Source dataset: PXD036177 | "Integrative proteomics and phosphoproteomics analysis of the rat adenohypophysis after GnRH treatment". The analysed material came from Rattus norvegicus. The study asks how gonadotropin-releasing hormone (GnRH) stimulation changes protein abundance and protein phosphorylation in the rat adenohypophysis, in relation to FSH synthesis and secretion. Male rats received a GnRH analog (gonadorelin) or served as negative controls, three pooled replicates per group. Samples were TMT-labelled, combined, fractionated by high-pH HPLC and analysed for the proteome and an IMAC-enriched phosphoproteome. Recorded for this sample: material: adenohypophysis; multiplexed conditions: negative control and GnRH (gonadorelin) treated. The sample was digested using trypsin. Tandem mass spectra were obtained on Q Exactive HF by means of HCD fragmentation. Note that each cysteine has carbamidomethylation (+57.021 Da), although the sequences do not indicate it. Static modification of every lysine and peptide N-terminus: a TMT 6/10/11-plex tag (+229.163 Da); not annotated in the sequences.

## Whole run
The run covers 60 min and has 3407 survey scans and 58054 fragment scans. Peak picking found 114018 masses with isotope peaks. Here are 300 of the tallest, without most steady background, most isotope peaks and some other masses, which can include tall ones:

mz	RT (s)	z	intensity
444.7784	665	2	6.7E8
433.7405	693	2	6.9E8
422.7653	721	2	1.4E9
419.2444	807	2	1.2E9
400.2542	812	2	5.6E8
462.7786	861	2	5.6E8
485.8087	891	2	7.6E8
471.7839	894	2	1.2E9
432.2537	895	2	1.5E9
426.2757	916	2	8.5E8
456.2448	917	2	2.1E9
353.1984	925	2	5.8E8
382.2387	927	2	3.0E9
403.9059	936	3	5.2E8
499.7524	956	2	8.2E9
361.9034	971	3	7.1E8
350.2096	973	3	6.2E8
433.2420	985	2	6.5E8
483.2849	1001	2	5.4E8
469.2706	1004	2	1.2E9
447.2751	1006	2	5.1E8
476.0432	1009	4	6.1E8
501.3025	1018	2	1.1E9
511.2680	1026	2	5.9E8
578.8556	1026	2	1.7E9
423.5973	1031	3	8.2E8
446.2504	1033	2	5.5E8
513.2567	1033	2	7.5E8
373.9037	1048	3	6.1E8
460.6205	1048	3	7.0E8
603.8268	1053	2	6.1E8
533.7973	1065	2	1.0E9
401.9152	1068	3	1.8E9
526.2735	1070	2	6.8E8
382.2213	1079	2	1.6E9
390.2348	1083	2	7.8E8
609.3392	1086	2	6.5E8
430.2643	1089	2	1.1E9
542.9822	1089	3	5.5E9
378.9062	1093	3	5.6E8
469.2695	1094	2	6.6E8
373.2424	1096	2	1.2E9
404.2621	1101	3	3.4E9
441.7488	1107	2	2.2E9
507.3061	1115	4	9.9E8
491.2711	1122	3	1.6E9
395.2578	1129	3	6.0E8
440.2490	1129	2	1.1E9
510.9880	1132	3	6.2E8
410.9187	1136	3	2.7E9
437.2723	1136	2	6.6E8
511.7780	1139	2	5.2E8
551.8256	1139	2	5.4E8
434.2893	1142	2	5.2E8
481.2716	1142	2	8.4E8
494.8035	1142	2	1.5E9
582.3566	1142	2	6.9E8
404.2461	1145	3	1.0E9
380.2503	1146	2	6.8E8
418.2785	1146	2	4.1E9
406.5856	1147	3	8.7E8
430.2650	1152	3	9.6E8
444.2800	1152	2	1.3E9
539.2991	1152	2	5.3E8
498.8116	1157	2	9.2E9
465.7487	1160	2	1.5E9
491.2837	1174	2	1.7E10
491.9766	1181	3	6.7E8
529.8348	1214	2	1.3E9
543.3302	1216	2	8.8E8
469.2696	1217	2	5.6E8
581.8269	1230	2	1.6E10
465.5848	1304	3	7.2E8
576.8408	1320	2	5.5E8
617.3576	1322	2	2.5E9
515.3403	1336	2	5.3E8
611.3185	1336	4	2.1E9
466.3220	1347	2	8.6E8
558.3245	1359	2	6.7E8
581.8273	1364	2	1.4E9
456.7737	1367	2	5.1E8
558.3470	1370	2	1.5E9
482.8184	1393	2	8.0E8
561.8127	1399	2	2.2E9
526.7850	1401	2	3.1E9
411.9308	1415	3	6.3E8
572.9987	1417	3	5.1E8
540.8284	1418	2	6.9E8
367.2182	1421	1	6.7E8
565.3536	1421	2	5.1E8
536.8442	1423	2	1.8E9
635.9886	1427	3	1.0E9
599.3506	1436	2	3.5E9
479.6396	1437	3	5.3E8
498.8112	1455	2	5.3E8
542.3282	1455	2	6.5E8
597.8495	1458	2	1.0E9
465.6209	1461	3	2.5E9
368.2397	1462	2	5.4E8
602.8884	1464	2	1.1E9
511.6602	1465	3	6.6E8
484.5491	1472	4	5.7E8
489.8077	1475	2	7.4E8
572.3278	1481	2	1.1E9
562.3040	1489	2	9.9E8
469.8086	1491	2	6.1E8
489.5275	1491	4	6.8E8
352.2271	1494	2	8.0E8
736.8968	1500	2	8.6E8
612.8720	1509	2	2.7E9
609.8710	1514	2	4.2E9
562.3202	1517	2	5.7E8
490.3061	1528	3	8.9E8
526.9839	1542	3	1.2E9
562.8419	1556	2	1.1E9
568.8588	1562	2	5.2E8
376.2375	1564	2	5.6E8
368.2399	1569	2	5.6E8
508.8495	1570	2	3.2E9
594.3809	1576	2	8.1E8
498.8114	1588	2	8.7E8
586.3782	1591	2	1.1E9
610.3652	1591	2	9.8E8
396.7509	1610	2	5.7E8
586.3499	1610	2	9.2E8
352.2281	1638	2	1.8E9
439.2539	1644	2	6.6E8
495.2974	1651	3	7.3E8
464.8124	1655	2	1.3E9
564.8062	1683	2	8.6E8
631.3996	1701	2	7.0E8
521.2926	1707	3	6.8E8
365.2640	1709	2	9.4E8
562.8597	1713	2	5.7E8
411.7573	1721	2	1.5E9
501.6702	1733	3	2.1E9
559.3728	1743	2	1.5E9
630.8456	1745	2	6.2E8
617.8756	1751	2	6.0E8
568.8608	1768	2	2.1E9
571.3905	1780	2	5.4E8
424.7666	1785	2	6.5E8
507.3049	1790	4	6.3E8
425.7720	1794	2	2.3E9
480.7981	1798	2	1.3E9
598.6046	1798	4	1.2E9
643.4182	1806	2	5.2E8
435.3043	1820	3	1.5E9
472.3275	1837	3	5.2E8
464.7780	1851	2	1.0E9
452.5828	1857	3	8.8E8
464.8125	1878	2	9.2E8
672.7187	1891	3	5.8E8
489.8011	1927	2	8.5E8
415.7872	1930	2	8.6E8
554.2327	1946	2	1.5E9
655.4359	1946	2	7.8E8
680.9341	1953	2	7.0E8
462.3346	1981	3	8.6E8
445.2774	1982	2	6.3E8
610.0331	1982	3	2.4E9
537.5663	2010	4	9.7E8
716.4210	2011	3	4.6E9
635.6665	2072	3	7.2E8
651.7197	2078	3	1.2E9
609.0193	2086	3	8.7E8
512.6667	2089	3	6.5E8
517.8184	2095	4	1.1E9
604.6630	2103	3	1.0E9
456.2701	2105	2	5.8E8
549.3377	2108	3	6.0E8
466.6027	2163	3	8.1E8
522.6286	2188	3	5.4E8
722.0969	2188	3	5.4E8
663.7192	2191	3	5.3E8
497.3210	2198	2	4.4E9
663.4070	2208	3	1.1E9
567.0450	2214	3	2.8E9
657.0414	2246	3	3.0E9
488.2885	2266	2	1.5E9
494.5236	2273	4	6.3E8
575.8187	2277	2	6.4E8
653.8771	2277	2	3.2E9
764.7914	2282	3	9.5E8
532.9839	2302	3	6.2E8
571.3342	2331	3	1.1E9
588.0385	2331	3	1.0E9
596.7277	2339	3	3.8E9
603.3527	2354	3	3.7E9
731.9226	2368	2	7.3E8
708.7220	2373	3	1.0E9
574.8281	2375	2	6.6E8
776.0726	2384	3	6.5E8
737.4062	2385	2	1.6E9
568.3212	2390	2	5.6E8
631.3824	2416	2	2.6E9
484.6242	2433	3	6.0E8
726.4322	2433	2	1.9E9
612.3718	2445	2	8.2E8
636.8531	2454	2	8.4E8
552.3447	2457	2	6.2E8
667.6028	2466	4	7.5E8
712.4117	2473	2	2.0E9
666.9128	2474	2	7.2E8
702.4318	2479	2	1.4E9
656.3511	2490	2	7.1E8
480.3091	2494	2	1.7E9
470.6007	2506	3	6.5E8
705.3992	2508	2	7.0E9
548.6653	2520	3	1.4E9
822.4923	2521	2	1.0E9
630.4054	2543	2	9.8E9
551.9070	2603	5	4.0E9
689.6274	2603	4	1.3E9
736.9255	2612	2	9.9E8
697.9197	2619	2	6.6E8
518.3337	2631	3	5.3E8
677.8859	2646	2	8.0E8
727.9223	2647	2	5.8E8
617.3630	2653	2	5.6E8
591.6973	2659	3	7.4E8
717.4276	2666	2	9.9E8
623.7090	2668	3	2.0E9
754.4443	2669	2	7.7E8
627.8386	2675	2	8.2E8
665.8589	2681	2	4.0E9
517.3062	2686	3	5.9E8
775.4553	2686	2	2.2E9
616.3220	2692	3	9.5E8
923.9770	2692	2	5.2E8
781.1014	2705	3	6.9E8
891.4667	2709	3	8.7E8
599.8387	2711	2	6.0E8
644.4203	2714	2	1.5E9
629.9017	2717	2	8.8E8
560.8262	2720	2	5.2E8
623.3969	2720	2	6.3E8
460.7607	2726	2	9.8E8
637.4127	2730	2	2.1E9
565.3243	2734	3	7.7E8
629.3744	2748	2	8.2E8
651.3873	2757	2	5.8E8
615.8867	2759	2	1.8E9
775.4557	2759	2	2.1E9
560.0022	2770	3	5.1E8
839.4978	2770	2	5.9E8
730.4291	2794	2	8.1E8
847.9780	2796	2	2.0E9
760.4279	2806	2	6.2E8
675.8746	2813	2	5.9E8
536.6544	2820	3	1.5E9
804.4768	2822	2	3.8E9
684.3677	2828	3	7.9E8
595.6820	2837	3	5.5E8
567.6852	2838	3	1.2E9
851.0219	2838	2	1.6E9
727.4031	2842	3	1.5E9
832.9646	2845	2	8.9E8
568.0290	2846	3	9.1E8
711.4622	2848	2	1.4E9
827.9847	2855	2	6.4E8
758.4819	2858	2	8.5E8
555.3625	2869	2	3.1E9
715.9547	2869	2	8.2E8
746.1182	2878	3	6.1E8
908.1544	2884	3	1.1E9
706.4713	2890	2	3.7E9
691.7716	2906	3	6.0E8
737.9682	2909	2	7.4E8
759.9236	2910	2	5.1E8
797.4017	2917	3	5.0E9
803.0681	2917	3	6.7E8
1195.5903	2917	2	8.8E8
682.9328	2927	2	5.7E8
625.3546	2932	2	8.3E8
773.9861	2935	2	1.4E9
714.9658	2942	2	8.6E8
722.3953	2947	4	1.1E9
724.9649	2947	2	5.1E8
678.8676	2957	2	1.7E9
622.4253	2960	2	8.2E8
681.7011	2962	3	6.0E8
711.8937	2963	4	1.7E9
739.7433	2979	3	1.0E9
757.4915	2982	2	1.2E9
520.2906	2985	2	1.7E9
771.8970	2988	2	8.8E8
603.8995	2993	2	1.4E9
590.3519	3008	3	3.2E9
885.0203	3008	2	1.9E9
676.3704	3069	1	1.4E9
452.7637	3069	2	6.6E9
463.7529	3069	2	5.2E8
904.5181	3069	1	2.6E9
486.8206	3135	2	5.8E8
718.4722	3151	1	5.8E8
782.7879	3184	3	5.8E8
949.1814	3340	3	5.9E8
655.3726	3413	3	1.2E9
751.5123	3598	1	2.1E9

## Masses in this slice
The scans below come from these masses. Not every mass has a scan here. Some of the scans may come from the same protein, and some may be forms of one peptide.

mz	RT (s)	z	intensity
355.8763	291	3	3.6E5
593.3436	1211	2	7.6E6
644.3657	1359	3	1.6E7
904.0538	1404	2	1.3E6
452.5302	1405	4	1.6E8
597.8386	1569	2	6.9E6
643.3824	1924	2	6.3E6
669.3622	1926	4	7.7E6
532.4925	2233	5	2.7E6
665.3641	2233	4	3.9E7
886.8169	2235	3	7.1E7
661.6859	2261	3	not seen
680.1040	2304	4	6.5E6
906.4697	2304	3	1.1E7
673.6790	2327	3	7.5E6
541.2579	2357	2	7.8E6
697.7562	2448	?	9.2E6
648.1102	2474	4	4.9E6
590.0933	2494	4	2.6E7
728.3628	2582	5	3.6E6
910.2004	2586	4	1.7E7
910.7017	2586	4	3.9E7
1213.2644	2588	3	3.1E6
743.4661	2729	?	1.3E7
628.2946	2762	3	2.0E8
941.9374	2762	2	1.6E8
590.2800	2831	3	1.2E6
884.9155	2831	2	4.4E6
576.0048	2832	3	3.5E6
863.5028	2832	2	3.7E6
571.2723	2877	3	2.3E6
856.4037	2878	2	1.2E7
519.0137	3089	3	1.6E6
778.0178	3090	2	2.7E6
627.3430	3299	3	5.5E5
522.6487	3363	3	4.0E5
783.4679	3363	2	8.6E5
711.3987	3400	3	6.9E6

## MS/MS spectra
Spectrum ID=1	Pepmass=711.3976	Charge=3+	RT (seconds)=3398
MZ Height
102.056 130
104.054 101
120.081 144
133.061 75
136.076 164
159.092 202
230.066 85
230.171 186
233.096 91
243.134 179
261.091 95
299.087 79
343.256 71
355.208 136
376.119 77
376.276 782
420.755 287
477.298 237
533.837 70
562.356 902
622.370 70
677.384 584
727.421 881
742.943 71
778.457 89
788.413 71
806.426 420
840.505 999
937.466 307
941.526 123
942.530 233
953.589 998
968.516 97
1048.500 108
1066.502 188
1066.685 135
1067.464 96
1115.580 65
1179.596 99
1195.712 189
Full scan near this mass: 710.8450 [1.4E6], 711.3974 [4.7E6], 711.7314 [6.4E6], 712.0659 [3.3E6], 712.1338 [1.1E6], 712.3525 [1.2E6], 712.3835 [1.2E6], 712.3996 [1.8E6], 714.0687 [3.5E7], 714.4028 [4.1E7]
Top hit: IGPTELLIEMEDWK
Chance of being right: 0.99
Protein: Fibrinogen beta chain (Fgb, P14480)
Ions assigned: 102.056: immonium E; 104.054: immonium M; 159.092: immonium W; 230.171: intact tag; 233.096: internal EM-CO; 243.134: internal EL; 261.091: internal EM; 343.256: b1; 376.119: internal MED; 376.276: y1; 562.356: y2; 677.384: y3; 727.421: b5; 788.413: y4-H2O; 806.426: y4; 840.505: b6; 937.466: y5; 953.589: b7; 1048.500: y6-H2O; 1066.502: y6; 1179.596: y7; 1195.712: b9

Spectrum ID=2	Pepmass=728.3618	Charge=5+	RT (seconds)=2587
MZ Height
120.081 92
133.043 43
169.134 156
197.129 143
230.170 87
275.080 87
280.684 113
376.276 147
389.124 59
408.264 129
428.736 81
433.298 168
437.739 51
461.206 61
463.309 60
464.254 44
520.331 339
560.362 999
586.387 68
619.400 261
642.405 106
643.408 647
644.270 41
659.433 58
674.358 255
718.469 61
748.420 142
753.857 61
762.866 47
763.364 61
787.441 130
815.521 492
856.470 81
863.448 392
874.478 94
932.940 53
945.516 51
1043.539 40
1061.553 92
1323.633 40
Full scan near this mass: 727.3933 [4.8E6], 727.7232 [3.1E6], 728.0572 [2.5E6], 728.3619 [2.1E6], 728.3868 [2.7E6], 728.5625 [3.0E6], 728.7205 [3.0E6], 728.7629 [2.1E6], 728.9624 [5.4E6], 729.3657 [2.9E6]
Top hit: LESDISAQTEYCHTPCTVNCNIPVVSGK
Chance of being right: 0.90
Protein: Fibrinogen beta chain (Fgb, P14480)
Ions assigned: 133.043: immonium C(cam); 230.170: intact tag; 376.276: y1; 389.124: internal NCN; 408.264: y6²⁺; 433.298: y2; 520.331: y3; 619.400: y4; 674.358: b4; 718.469: y5; 787.441: b5; 815.521: y6; 856.470: b6-H2O; 874.478: b6; 932.940: b14²⁺; 945.516: b7
Likely co-fragmented peptide: AFNSVDPTFDNSVPSK (3+, m/z 728.38): 463.309: y2; 560.362: y3; 659.433: y4; 748.420: b5; 863.448: b6; 1061.553: b8

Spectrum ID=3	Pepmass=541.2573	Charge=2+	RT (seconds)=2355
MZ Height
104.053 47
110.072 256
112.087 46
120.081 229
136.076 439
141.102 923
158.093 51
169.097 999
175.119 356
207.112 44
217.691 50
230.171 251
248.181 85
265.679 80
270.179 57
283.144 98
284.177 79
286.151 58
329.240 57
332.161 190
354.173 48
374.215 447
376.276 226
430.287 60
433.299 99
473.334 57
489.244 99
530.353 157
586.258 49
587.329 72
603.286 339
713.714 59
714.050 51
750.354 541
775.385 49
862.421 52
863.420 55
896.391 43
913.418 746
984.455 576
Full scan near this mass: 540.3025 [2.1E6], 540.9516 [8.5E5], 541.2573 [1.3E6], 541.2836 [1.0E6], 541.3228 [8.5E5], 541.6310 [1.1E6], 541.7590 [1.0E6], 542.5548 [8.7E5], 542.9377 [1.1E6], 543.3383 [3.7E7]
Top hit: no reliable match

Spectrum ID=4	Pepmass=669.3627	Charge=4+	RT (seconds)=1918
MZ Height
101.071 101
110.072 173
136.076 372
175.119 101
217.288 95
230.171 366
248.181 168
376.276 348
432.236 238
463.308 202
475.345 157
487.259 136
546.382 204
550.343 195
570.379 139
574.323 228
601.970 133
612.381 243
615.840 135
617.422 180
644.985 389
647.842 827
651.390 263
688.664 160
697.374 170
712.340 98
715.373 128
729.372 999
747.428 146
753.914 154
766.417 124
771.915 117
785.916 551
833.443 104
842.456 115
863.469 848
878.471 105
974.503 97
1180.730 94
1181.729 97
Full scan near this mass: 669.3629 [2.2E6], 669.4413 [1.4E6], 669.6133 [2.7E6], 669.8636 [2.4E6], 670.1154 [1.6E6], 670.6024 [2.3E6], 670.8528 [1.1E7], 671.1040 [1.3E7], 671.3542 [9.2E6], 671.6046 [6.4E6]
Top hit: KGGETSEM(ox)YLIQPDTSSK
Chance of being right: 0.99
Protein: Fibrinogen beta chain (Fgb, P14480)
Ions assigned: 101.071: immonium Q; 136.076: immonium Y; 230.171: intact tag; 376.276: y1; 432.236: y6²⁺; 463.308: y2; 487.259: y7-H2O²⁺; 550.343: y3; 574.323: b7²⁺; 647.842: b8²⁺; 651.390: y4; 729.372: b9²⁺; 766.417: y5; 785.916: b10²⁺; 842.456: b11²⁺; 863.469: y6; 974.503: y7-NH3

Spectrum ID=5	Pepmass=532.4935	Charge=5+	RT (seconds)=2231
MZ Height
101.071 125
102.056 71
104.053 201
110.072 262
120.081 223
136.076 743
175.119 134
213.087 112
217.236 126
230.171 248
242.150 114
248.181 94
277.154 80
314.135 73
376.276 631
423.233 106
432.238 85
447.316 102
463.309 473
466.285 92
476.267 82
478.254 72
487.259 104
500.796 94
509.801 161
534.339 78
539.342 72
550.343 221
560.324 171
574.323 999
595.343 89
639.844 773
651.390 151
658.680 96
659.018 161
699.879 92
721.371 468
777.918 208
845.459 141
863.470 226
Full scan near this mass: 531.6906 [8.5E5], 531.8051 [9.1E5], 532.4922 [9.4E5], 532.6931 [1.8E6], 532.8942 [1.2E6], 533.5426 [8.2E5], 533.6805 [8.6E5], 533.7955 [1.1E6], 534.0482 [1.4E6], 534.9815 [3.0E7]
Against scan 4, the neutral mass is about 15.99 Da lighter. Shared peaks include scan 4's b7²⁺, y1, y2, y3, y4, y6 and y6²⁺. Moved by the same mass, divided by the ion's charge: scan 4's b8²⁺ to 639.844, b9²⁺ to 721.371, b10²⁺ to 777.918.
Top hit: KGGETSEMYLIQPDTSSK
Chance of being right: 0.99
Protein: Fibrinogen beta chain (Fgb, P14480)
Ions assigned: 101.071: immonium Q; 102.056: immonium E; 104.053: immonium M; 136.076: immonium Y; 213.087: internal PD; 230.171: intact tag; 242.150: internal IQ; 277.154: internal YL; 314.135: internal PDT; 376.276: y1; 423.233: y6-H2O²⁺; 432.238: y6²⁺; 463.309: y2; 466.285: b5²⁺; 487.259: y7-H2O²⁺; 500.796: b6-H2O²⁺; 509.801: b6²⁺; 550.343: y3; 574.323: b7²⁺; 639.844: b8²⁺; 651.390: y4; 721.371: b9²⁺; 777.918: b10²⁺; 845.459: y6-H2O; 863.470: y6

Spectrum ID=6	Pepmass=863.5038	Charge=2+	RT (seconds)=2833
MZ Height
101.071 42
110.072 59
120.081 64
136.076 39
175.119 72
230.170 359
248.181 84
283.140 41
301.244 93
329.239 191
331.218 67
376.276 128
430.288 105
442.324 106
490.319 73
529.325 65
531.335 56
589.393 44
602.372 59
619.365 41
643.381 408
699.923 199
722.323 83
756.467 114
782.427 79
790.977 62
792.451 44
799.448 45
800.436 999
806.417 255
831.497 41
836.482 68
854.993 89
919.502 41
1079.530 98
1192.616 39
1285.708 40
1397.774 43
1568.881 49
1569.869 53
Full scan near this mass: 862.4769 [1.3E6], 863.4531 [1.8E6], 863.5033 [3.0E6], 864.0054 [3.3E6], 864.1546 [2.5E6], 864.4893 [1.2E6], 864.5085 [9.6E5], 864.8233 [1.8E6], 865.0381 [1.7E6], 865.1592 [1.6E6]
Top hit: VLFNQLYENK
Chance of being right: 0.99
Protein: Dedicator of cyto-kinesis 1 (Dock1, A0ABK0LYE1)
Ions assigned: 101.071: immonium Q; 120.081: immonium F; 136.076: immonium Y; 230.170: intact tag; 301.244: a1; 329.239: b1; 376.276: y1; 442.324: b2; 490.319: y2; 589.393: b3; 619.365: y3; 782.427: y4; 831.497: b5; 854.993: parent-NH3²⁺; 1397.774: y9

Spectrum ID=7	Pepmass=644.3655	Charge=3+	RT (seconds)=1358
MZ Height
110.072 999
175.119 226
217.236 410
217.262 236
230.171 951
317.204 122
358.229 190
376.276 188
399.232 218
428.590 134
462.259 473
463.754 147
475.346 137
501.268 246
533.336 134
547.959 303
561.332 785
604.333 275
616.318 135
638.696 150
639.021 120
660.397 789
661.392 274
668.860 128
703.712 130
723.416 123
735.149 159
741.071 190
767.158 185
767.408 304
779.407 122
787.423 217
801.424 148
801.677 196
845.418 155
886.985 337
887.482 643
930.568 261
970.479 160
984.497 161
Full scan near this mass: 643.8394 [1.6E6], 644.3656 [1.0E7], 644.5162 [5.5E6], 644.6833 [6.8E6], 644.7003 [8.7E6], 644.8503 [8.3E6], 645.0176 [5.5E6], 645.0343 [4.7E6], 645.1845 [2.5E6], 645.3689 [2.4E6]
Top hit: QEETQRPVQMVK
Chance of being right: 0.99
Protein: EH domain-containing protein 3 (Ehd3, Q8R491)
Ions assigned: 230.171: intact tag; 358.229: b1; 376.276: y1; 475.346: y2; 501.268: b6²⁺; 616.318: b3; 638.696: parent-NH3³⁺; 787.423: y11²⁺; 845.418: b5; 930.568: y6; 984.497: b6-NH3

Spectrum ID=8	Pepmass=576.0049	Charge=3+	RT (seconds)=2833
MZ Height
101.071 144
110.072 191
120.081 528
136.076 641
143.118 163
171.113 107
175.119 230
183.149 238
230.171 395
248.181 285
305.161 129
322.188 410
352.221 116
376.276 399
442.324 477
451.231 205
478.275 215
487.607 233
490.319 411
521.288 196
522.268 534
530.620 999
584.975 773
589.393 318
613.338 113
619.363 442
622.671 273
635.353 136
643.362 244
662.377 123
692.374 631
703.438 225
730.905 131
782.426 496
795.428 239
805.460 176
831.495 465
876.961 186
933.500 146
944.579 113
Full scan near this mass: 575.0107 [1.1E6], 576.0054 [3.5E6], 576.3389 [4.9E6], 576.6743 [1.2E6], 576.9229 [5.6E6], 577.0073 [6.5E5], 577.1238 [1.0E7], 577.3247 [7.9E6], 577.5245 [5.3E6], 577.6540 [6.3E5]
The same neutral mass as scan 6, in a different charge state and at about the same time. Shared peaks include scan 6's b2, b3, b5, y1, y2, y3 and y4.
Top hit: VLFNQLYENK
Chance of being right: 0.99
Protein: Dedicator of cyto-kinesis 1 (Dock1, A0ABK0LYE1)
Ions assigned: 101.071: immonium Q; 120.081: immonium F; 136.076: immonium Y; 230.171: intact tag; 376.276: y1; 442.324: b2; 490.319: y2; 589.393: b3; 619.363: y3; 703.438: b4; 782.426: y4; 831.495: b5; 944.579: b6

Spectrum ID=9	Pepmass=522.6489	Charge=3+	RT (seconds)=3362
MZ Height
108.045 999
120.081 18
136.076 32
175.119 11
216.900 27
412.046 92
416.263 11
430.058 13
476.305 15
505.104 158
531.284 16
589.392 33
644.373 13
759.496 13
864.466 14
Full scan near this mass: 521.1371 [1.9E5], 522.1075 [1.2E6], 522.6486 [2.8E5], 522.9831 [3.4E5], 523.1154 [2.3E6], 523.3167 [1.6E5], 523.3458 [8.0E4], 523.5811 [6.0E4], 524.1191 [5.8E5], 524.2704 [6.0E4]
Top hit: FVLLGYLDQLR
Chance of being right: 0.90
Protein: DnaJ homolog subfamily C member 16 (Dnajc16, Q5FVM7)
Ions assigned: 120.081: immonium F; 136.076: immonium Y; 175.119: y1; 416.263: y3; 476.305: b2; 531.284: y4; 589.392: b3; 644.373: y5; 759.496: b5; 864.466: y7

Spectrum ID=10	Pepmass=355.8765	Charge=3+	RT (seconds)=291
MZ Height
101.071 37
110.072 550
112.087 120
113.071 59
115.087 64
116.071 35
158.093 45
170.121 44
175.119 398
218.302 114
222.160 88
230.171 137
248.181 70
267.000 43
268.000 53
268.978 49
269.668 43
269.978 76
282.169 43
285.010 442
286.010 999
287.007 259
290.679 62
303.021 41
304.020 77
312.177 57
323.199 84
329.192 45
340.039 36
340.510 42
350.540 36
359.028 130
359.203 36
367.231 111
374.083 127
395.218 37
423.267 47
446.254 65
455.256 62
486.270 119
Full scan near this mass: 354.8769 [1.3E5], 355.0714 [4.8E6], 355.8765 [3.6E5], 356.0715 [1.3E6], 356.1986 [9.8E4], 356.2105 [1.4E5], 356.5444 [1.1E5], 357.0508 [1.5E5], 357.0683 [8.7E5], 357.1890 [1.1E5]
Top hit: GHRPVDR
Chance of being right: 0.75
Protein: Fibrinogen beta chain (Fgb, P14480), if the peptide is right
Ions assigned: 110.072: immonium H; 112.087: immonium R-NH3; 158.093: y1-NH3; 175.119: y1; 230.171: intact tag; 282.169: b3-NH3²⁺; 290.679: b3²⁺; 446.254: b6²⁺; 486.270: y4

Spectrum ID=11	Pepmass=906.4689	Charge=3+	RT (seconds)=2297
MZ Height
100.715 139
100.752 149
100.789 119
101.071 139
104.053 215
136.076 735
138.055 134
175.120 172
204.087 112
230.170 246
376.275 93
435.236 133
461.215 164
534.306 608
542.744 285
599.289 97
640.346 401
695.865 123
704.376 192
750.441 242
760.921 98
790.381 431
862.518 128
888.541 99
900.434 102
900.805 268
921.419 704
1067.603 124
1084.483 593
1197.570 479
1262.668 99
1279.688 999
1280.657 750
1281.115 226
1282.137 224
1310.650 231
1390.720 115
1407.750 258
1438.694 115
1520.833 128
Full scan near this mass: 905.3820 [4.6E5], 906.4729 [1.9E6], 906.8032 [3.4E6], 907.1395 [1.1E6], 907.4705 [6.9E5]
Top hit: GGETSEMYLIQPDTSSKPYR
Chance of being right: 0.90
Protein: Fibrinogen beta chain (Fgb, P14480)
Ions assigned: 101.071: immonium Q; 104.053: immonium M; 136.076: immonium Y; 175.120: y1; 230.170: intact tag; 435.236: y3; 534.306: y7²⁺; 640.346: y9²⁺; 695.865: y10-NH3²⁺; 704.376: y10²⁺; 760.921: y11²⁺; 790.381: b6; 921.419: b7; 1067.603: y7; 1084.483: b8; 1197.570: b9; 1262.668: y9-NH3; 1279.688: y9; 1310.650: b10; 1390.720: y10-NH3; 1407.750: y10; 1520.833: y11

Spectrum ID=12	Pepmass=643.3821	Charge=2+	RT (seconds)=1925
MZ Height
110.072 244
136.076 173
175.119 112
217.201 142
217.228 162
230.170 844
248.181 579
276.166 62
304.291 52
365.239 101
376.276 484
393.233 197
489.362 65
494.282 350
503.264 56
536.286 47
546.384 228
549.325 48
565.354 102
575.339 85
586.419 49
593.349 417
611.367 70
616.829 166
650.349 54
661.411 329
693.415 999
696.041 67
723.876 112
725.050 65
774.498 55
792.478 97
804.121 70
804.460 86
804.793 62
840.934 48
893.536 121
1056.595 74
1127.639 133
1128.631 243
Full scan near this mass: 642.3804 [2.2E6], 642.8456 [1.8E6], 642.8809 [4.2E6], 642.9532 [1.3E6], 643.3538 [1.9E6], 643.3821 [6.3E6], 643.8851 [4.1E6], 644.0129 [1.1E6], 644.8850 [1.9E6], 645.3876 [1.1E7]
Top hit: YTVPGYK
Chance of being right: 0.95
Protein: Guanine nucleotide-binding protein-like 3 (Gnl3, Q811S9)
Ions assigned: 136.076: immonium Y; 230.170: intact tag; 365.239: a1; 376.276: y1; 393.233: b1; 494.282: b2; 565.354: a3; 575.339: b3-H2O; 593.349: b3; 693.415: y4; 792.478: y5; 893.536: y6

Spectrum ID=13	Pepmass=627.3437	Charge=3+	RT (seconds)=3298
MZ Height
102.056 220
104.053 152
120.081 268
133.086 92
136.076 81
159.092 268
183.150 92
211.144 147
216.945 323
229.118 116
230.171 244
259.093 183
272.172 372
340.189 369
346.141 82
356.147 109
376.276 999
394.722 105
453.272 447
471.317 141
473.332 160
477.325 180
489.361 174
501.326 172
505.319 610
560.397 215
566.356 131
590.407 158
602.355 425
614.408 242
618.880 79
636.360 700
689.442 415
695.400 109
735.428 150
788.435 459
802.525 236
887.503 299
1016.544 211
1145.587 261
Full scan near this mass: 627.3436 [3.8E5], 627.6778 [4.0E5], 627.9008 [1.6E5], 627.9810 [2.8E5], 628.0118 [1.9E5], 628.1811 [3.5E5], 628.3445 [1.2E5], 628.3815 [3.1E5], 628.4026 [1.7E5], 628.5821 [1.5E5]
Top hit: LQMWVEEVMEK
Chance of being right: 0.99
Protein: Pcyox1l protein (Pcyox1l, B5DEI0)
Ions assigned: 102.056: immonium E; 104.053: immonium M; 159.092: immonium W; 229.118: internal VE; 230.171: intact tag; 259.093: internal EE; 376.276: y1; 471.317: b2; 505.319: y2; 602.355: b3; 636.360: y3; 735.428: y4; 788.435: b4; 887.503: b5; 1016.544: b6; 1145.587: b7

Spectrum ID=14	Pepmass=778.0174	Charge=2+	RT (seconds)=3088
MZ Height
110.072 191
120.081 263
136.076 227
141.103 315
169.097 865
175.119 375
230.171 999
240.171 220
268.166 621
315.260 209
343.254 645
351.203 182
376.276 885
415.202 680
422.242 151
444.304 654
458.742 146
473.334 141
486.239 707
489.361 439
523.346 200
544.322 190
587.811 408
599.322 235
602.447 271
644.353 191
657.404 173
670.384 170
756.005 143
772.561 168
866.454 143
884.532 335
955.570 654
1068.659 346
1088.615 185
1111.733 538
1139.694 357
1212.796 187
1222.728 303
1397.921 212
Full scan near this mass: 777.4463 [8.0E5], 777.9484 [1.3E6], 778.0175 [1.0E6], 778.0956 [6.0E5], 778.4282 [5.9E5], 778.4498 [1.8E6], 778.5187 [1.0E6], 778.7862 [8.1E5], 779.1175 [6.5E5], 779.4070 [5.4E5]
Top hit: LTPELGLILK
Chance of being right: 0.99
Protein: Poly [ADP-ribose] polymerase (Parp4, A0A096MK99)
Ions assigned: 230.171: intact tag; 315.260: a1; 343.254: b1; 376.276: y1; 444.304: b2; 489.361: y2; 523.346: b3-H2O; 602.447: y3; 772.561: y5; 1111.733: y8; 1212.796: y9

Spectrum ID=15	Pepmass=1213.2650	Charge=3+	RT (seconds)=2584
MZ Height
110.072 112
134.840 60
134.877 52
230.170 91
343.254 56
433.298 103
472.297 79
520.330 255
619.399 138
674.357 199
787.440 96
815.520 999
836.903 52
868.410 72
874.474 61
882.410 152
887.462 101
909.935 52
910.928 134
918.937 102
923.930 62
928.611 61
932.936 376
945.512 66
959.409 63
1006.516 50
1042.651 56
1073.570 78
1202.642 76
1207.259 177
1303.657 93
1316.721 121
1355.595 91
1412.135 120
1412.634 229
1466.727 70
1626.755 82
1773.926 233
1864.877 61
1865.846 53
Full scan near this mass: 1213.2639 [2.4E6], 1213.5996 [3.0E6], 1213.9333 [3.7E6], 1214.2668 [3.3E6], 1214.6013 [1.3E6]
Same neutral mass as scan 2, in a different charge state and at about the same time. Shared peaks include that scan's b5, b6, b7, b14²⁺, y2, y3, y4 and y6.
Top hit: LESDISAQTEYCHTPCTVNCNIPVVSGK
Chance of being right: 0.99
Protein: Fibrinogen beta chain (Fgb, P14480)
Ions assigned: 110.072: immonium H; 230.170: intact tag; 343.254: b1; 433.298: y2; 472.297: b2; 520.330: y3; 619.399: y4; 674.357: b4; 787.440: b5; 815.520: y6; 874.474: b6; 882.410: b13²⁺; 887.462: y14²⁺; 923.930: b14-H2O²⁺; 928.611: y7; 932.936: b14²⁺; 945.512: b7; 1006.516: y16²⁺; 1042.651: y8; 1073.570: b8; 1207.259: parent-H2O³⁺; 1303.657: b10; 1316.721: y10; 1355.595: b21²⁺; 1412.135: b22²⁺; 1412.634: b22²⁺ 13C; 1466.727: b11; 1626.755: b12; 1773.926: y14; 1864.877: b14

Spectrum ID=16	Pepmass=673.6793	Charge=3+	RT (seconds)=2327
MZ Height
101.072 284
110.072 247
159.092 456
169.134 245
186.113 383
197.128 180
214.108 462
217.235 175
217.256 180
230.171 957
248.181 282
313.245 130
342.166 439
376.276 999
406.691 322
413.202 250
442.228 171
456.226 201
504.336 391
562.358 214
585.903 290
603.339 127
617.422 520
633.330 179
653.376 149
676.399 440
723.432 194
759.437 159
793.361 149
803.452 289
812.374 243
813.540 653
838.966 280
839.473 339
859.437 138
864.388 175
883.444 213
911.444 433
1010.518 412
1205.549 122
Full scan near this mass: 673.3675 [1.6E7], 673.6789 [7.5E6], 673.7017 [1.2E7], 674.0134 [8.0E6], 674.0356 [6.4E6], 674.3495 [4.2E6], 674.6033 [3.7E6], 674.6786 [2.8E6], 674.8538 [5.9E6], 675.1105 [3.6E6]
Top hit: HGTDDGVVWM(ox)NWK
Chance of being right: 0.99
Protein: Fibrinogen beta chain (Fgb, P14480)
Ions assigned: 110.072: immonium H; 159.092: immonium W; 230.171: intact tag; 376.276: y1; 406.691: b6²⁺; 456.226: b7²⁺; 562.358: y2; 676.399: y3; 759.437: y4-CH4SO; 812.374: b6; 883.444: a7; 911.444: b7; 1010.518: b8

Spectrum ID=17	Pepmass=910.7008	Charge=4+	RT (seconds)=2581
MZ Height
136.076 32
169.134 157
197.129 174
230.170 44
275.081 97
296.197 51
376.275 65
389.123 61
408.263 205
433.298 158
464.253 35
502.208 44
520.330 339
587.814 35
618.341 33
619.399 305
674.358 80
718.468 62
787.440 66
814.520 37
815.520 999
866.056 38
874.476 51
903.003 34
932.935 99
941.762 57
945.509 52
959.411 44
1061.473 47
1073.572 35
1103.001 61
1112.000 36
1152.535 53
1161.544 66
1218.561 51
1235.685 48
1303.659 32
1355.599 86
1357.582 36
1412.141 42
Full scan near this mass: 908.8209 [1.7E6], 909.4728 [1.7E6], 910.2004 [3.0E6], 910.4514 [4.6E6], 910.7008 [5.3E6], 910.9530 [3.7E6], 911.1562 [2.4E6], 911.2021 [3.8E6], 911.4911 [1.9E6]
Top hit: LESDISAQTEYCHTPCTVNCNIPVVSGK with an M+2 precursor
Chance of being right: 0.98
Protein: Fibrinogen beta chain (Fgb, P14480)
Ions assigned: 136.076: immonium Y; 169.134: internal PV-CO; 197.129: internal PV; 230.170: intact tag; 275.081: internal NC; 296.197: internal PVV; 376.275: y1; 389.123: internal NCN; 408.263: y6²⁺; 433.298: y2; 502.208: internal NCNI; 520.330: y3; 619.399: y4; 674.358: b4; 718.468: y5; 787.440: b5; 815.520: y6; 874.476: b6; 932.935: b14²⁺; 945.509: b7; 1061.473: b16²⁺; 1073.572: b8; 1103.001: b17-H2O²⁺; 1112.000: b17²⁺; 1152.535: b18-H2O²⁺; 1161.544: b18²⁺; 1218.561: b19²⁺; 1303.659: b10; 1355.599: b21²⁺; 1412.141: b22²⁺

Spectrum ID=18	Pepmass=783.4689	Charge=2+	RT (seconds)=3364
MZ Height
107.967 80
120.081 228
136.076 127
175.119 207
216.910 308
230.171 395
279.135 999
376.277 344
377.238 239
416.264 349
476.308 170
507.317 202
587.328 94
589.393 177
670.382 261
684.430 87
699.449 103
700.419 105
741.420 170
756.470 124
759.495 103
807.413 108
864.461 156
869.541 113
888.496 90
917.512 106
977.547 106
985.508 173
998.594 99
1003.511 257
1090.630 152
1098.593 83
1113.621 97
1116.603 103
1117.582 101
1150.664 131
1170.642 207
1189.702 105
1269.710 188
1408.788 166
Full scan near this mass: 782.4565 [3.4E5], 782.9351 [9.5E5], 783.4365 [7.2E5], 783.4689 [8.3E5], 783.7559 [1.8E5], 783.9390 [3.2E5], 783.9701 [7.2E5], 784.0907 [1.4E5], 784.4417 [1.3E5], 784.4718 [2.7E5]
Same neutral mass as scan 9, in a different charge state and at about the same time. The peaks in common include that scan's b2, b3, b5, y1, y3 and y7.
Top hit: FVLLGYLDQLR
Chance of being right: 0.99
Protein: DnaJ homolog subfamily C member 16 (Dnajc16, Q5FVM7)
Ions assigned: 120.081: immonium F; 136.076: immonium Y; 175.119: y1; 230.171: intact tag; 377.238: b1; 416.264: y3; 476.308: b2; 589.393: b3; 759.495: b5; 864.461: y7; 977.547: y8; 1090.630: y9; 1150.664: b8; 1189.702: y10

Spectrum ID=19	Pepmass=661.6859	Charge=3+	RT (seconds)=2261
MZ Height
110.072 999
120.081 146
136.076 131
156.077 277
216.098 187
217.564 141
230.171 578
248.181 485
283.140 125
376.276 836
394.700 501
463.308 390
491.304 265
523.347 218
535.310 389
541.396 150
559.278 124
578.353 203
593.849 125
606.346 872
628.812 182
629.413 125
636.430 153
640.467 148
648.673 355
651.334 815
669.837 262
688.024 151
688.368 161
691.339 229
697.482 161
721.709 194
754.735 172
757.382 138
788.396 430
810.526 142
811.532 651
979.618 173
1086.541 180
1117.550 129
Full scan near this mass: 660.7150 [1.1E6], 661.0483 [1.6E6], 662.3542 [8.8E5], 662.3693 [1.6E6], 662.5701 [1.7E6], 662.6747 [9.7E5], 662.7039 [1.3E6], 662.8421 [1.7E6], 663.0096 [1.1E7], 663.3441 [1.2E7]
Top hit: YAEHQTDCLIFK
Chance of being right: 0.90
Protein: Mitotic arrest deficient 1 like 1 (Mad1l1, A0A8I6A596)
Ions assigned: 110.072: immonium H; 120.081: immonium F; 136.076: immonium Y; 230.171: intact tag; 376.276: y1; 523.347: y2; 636.430: y3

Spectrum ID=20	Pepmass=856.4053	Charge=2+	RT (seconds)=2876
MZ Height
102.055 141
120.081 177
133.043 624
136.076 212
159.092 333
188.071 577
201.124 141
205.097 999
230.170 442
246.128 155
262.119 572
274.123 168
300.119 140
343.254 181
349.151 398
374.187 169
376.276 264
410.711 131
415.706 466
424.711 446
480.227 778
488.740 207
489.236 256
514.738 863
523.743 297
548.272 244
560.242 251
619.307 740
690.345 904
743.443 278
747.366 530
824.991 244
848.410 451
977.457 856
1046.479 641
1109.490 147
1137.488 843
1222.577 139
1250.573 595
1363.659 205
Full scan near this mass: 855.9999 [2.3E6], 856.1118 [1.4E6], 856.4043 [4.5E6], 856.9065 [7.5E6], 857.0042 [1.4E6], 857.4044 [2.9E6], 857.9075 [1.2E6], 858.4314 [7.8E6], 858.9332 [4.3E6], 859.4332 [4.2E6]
Top hit: SCAAAGTECLISGW
Chance of being right: 0.99
Protein: Trypsin (P00761, Sus scrofa), a common contaminant
Ions assigned: 102.055: immonium E; 133.043: immonium C(cam); 159.092: immonium W; 201.124: internal IS; 205.097: y1; 230.170: intact tag; 246.128: internal CL-CO; 262.119: y2; 274.123: internal CL; 349.151: y3; 548.272: b3; 619.307: b4; 690.345: b5; 747.366: b6; 848.410: b7; 977.457: b8; 1109.490: a9; 1137.488: b9; 1222.577: a10; 1250.573: b10; 1363.659: b11

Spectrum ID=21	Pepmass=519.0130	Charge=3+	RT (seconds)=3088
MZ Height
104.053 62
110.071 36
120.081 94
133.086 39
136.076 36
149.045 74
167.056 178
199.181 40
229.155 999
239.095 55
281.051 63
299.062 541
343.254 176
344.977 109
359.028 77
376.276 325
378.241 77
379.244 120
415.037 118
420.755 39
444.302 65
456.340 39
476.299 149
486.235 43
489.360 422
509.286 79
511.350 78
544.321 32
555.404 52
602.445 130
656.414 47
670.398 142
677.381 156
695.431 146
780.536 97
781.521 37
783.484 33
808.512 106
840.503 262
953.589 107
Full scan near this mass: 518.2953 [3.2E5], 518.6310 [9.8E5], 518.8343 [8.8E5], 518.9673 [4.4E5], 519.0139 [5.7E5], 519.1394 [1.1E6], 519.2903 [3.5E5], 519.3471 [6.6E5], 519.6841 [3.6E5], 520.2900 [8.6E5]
The same neutral mass as scan 14, at another charge and at about the same time. Shared peaks include that scan's b1, b2, y1, y2 and y3.
Top hit: LTPELGLILK
Chance of being right: 0.99
Protein: Poly [ADP-ribose] polymerase (Parp4, A0A096MK99)
Ions assigned: 343.254: b1; 376.276: y1; 444.302: b2; 489.360: y2; 602.445: y3; 670.398: b4; 783.484: b5; 840.503: b6; 953.589: b7

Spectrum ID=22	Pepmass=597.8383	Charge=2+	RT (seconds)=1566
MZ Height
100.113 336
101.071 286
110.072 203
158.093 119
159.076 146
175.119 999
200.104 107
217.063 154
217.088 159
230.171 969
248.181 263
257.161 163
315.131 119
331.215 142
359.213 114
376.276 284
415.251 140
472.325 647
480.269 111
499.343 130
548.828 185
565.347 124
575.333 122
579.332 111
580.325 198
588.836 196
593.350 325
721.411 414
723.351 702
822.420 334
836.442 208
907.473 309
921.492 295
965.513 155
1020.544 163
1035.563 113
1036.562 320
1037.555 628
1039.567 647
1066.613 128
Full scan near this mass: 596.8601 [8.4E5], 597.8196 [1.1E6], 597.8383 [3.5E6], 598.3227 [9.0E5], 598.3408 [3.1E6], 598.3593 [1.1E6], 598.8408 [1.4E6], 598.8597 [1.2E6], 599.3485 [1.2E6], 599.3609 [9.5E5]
Top hit: TNYDVVVR
Chance of being right: 0.99
Protein: Pumilio homolog 3 (Pum3, Q562C7)
Ions assigned: 158.093: y1-NH3; 175.119: y1; 230.171: intact tag; 257.161: y2-NH3; 331.215: b1; 472.325: y4; 580.325: a3; 588.836: parent-H2O²⁺; 723.351: b4; 822.420: b5; 921.492: b6; 1020.544: b7

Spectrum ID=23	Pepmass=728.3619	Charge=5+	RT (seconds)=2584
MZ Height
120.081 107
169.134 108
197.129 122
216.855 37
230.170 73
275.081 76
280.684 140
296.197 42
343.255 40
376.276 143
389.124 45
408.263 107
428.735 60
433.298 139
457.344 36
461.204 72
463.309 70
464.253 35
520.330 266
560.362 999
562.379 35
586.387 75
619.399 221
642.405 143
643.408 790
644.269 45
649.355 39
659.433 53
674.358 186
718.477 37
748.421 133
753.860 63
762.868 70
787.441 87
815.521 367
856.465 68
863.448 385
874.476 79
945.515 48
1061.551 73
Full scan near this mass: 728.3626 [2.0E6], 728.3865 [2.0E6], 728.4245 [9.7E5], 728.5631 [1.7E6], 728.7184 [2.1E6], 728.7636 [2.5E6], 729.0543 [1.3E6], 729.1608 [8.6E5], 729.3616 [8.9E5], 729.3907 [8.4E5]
The same neutral mass as scan 15, in a different charge state and at about the same time. The peaks in common include scan 15's b4, b5, b6, b7, y2, y3, y4 and y6.
Top hit: LESDISAQTEYCHTPCTVNCNIPVVSGK
Chance of being right: 0.90
Protein: Fibrinogen beta chain (Fgb, P14480)
Ions assigned: 230.170: intact tag; 296.197: internal PVV; 343.255: b1; 376.276: y1; 389.124: internal NCN; 408.263: y6²⁺; 433.298: y2; 520.330: y3; 619.399: y4; 674.358: b4; 787.441: b5; 815.521: y6; 856.465: b6-H2O; 874.476: b6; 945.515: b7
Likely co-fragmented peptide: AFNSVDPTFDNSVPSK (3+, m/z 728.38): 463.309: y2; 560.362: y3; 649.355: b4; 659.433: y4; 748.421: b5; 863.448: b6; 1061.551: b8

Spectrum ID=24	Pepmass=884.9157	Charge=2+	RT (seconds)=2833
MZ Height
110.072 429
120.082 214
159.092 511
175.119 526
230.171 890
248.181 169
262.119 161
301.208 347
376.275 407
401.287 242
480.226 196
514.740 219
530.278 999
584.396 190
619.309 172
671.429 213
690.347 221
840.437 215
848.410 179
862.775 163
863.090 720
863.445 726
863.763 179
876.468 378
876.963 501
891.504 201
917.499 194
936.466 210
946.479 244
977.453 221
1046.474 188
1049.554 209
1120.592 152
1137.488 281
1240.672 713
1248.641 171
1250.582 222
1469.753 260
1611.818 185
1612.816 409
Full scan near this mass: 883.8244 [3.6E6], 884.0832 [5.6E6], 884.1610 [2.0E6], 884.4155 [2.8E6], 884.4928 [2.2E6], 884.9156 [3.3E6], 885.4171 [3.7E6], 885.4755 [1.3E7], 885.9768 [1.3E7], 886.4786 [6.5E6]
Against scan 20, this peptide measures about 57.02 Da heavier. Shared peaks include scan 20's b4, b5, b7, b8, b9 and b10. Shifted by that mass: that scan's y1 to 262.119 (y2 here).
Top hit: SCAAAGTECLISGWG
Chance of being right: 0.90
Protein: Trypsin (P00761, Sus scrofa), a common contaminant
Ions assigned: 159.092: immonium W; 230.171: intact tag; 262.119: y2; 619.309: b4; 690.347: b5; 848.410: b7; 977.453: b8; 1137.488: b9; 1250.582: b10

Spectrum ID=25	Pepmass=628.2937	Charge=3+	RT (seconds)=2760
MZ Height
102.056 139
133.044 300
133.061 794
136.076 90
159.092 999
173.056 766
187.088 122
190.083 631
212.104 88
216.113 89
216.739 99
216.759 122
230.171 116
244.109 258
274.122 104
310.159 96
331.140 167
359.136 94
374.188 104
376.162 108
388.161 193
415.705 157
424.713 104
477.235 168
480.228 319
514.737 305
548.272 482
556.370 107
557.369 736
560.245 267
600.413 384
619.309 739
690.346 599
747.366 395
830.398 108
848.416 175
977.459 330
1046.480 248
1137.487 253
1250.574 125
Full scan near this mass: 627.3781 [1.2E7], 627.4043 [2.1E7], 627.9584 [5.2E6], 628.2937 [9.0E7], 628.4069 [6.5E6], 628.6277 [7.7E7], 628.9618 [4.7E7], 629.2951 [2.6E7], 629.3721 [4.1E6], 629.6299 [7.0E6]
Compared with scan 24, this peptide measures about 114.04 Da heavier. Shared peaks include scan 24's b4, b5, b7, b8, b9 and b10. Moved by the same mass: that scan's y2 to 376.162 (y3 here).
Top hit: SCAAAGTECLISGWGN
Chance of being right: 0.99
Protein: Trypsin (P00761, Sus scrofa), a common contaminant
Ions assigned: 102.056: immonium E; 133.044: immonium C(cam); 133.061: y1; 159.092: immonium W; 173.056: y2-NH3; 190.083: y2; 216.113: internal GW-CO; 230.171: intact tag; 244.109: internal GW; 274.122: internal CL; 331.140: internal SGW; 359.136: y3-NH3; 376.162: y3; 388.161: internal SGWG; 477.235: b2; 548.272: b3; 619.309: b4; 690.346: b5; 747.366: b6; 830.398: b7-H2O; 848.416: b7; 977.459: b8; 1137.487: b9; 1250.574: b10

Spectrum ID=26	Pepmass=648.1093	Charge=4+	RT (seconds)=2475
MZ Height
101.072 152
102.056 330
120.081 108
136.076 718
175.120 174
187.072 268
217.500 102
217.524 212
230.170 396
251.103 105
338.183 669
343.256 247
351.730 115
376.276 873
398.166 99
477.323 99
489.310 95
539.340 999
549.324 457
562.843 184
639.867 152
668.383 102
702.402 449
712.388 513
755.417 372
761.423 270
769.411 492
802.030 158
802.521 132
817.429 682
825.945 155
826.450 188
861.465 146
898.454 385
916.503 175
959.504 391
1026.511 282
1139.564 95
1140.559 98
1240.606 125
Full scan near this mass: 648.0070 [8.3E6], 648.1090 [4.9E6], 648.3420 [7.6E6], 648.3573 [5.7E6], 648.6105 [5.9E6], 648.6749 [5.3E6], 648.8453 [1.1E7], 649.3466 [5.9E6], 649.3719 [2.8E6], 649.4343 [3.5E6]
Top hit: RLEHVIFPGAGDEAISEYK
Chance of being right: 0.98
Protein: Dedicator of cyto-kinesis 1 (Dock1, A0ABK0LYE1)
Ions assigned: 102.056: immonium E; 120.081: immonium F; 136.076: immonium Y; 230.170: intact tag; 376.276: y1; 398.166: internal PGAGD; 489.310: b6²⁺; 539.340: y2; 562.843: b7²⁺; 668.383: y3; 755.417: y4; 761.423: b12²⁺; 817.429: b13-NH3²⁺; 825.945: b13²⁺; 826.450: b13²⁺ 13C; 861.465: b14²⁺
Likely co-fragmented peptide: ATFYGEQVDYYK (3+, m/z 648.01): 549.324: b3; 702.402: y3; 712.388: b4; 769.411: b5; 898.454: b6; 916.503: y5; 1026.511: b7; 1240.606: b9

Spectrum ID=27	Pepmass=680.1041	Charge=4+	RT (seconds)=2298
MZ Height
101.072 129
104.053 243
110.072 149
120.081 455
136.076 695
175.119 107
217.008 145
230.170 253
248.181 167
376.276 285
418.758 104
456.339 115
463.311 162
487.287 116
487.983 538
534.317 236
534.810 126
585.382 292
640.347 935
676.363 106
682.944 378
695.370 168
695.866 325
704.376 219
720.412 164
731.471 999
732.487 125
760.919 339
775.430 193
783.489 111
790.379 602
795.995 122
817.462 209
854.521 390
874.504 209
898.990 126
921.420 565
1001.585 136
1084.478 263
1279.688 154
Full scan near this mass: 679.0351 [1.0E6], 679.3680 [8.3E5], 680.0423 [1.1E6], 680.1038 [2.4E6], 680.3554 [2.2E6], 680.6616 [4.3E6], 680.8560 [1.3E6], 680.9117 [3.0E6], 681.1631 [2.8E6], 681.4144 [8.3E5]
Same neutral mass as scan 11, in a different charge state and at about the same time. The peaks in common include scan 11's b6, b7, b8, y1, y9, y9²⁺, y10²⁺ and y11²⁺.
Top hit: GGETSEMYLIQPDTSSKPYR
Chance of being right: 0.90
Protein: Fibrinogen beta chain (Fgb, P14480)
Ions assigned: 101.072: immonium Q; 104.053: immonium M; 136.076: immonium Y; 175.119: y1; 230.170: intact tag; 640.347: y9²⁺; 695.370: y10-H2O²⁺; 695.866: y10-NH3²⁺; 704.376: y10²⁺; 760.919: y11²⁺; 790.379: b6; 817.462: y12²⁺; 898.990: y13²⁺; 921.420: b7; 1084.478: b8; 1279.688: y9

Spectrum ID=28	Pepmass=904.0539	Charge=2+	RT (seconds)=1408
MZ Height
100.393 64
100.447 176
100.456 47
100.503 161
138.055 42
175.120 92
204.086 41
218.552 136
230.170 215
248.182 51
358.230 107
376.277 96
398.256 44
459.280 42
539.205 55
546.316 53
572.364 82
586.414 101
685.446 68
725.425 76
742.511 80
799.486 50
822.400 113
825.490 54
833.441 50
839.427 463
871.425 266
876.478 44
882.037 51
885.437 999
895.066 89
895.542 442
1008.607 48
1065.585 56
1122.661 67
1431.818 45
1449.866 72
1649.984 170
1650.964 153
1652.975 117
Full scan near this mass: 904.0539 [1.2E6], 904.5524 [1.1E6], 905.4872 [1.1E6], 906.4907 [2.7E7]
Top hit: QTLLNHERPIK
Chance of being right: 0.99
Protein: Fibrinogen beta chain (Fgb, P14480)
Ions assigned: 230.170: intact tag; 358.230: b1; 376.277: y1; 459.280: b2; 572.364: b3; 586.414: y3; 685.446: b4; 742.511: y4; 799.486: b5; 895.542: parent-NH3²⁺; 1008.607: y6; 1065.585: b7; 1122.661: y7; 1431.818: b10; 1449.866: y10

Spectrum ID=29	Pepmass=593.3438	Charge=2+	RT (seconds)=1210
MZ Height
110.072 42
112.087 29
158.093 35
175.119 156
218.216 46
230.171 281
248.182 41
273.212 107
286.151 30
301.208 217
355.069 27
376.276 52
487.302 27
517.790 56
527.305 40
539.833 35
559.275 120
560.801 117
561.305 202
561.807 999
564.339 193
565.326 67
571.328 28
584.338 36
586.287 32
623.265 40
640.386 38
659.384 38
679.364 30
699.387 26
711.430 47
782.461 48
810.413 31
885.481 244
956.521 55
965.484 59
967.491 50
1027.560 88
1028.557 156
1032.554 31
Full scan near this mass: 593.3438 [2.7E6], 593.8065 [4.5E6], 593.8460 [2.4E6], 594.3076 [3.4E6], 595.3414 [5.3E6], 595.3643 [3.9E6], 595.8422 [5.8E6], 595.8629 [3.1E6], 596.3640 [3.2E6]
Top hit: APELAATQR
Chance of being right: 0.99
Protein: Poly [ADP-ribose] polymerase (Parp4, A0A096MK99)
Ions assigned: 112.087: immonium R-NH3; 158.093: y1-NH3; 175.119: y1; 230.171: intact tag; 273.212: a1; 286.151: y2-NH3; 301.208: b1; 527.305: b3; 584.338: parent-H2O²⁺; 640.386: b4; 659.384: y6; 711.430: b5; 782.461: b6; 885.481: y8

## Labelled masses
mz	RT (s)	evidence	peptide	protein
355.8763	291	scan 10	GHRPVDR (uncertain)	Fgb, if the peptide is right
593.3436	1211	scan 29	APELAATQR	Parp4
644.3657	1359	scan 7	QEETQRPVQMVK	Ehd3
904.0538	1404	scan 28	QTLLNHERPIK	Fgb
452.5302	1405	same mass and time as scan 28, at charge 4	QTLLNHERPIK	Fgb
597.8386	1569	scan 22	TNYDVVVR	Pum3
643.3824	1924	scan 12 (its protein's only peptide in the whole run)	YTVPGYK	Gnl3 (rests on one peptide)
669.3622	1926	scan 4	KGGETSEM(ox)YLIQPDTSSK	Fgb
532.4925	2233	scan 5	KGGETSEMYLIQPDTSSK	Fgb
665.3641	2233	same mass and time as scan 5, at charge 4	KGGETSEMYLIQPDTSSK	Fgb
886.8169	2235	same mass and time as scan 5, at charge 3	KGGETSEMYLIQPDTSSK	Fgb
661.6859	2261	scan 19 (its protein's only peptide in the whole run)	YAEHQTDCLIFK	Mad1l1 (rests on one peptide)
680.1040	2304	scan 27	GGETSEMYLIQPDTSSKPYR	Fgb
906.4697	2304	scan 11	GGETSEMYLIQPDTSSKPYR	Fgb
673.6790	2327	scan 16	HGTDDGVVWM(ox)NWK	Fgb
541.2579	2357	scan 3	not assigned	-
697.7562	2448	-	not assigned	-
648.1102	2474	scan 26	RLEHVIFPGAGDEAISEYK	Dock1
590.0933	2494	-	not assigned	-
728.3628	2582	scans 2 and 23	LESDISAQTEYCHTPCTVNCNIPVVSGK	Fgb
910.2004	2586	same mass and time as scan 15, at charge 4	LESDISAQTEYCHTPCTVNCNIPVVSGK	Fgb
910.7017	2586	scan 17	LESDISAQTEYCHTPCTVNCNIPVVSGK with an M+2 precursor	Fgb
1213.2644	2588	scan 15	LESDISAQTEYCHTPCTVNCNIPVVSGK	Fgb
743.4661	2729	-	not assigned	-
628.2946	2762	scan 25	SCAAAGTECLISGWGN	Trypsin (P00761) of Sus scrofa, a contaminant
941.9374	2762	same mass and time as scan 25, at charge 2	SCAAAGTECLISGWGN	Trypsin (P00761) of Sus scrofa, a contaminant
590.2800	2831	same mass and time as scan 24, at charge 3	SCAAAGTECLISGWG	Trypsin (P00761) of Sus scrofa, a contaminant
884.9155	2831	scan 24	SCAAAGTECLISGWG	Trypsin (P00761) of Sus scrofa, a contaminant
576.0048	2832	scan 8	VLFNQLYENK	Dock1
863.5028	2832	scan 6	VLFNQLYENK	Dock1
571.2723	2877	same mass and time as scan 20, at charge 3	SCAAAGTECLISGW	Trypsin (P00761) of Sus scrofa, a contaminant
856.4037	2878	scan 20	SCAAAGTECLISGW	Trypsin (P00761) of Sus scrofa, a contaminant
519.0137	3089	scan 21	LTPELGLILK	Parp4
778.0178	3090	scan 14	LTPELGLILK	Parp4
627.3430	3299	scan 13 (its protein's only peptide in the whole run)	LQMWVEEVMEK	Pcyox1l (rests on one peptide)
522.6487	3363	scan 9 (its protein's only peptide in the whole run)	FVLLGYLDQLR	Dnajc16 (rests on one peptide)
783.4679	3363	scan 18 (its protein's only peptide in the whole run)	FVLLGYLDQLR	Dnajc16 (rests on one peptide)
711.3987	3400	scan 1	IGPTELLIEMEDWK	Fgb

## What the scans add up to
- Scans 1, 2, 4, 5, 11, 15, 16, 17, 23, 27 and 28: 6 peptides of Fibrinogen beta chain (Fgb, P14480). These scans cover residues 102-112, 200-227, 235-255, 323-336 and 447-459 of its 479 residues. Scan 10 may belong here too.
- Scans 6, 8 and 26: 2 peptides of Dedicator of cyto-kinesis 1 (Dock1, A0ABK0LYE1). These scans cover residues 482-500 and 775-784 of its 1885 residues.
- Scans 14, 21 and 29: 2 peptides of Poly [ADP-ribose] polymerase (Parp4, A0A096MK99). These scans cover residues 1530-1538 and 1671-1680 of its 1819 residues.
- Scans 20, 24 and 25: 3 peptides of Trypsin (P00761, Sus scrofa), a common contaminant. These scans cover residues 116-131 of its 231 residues.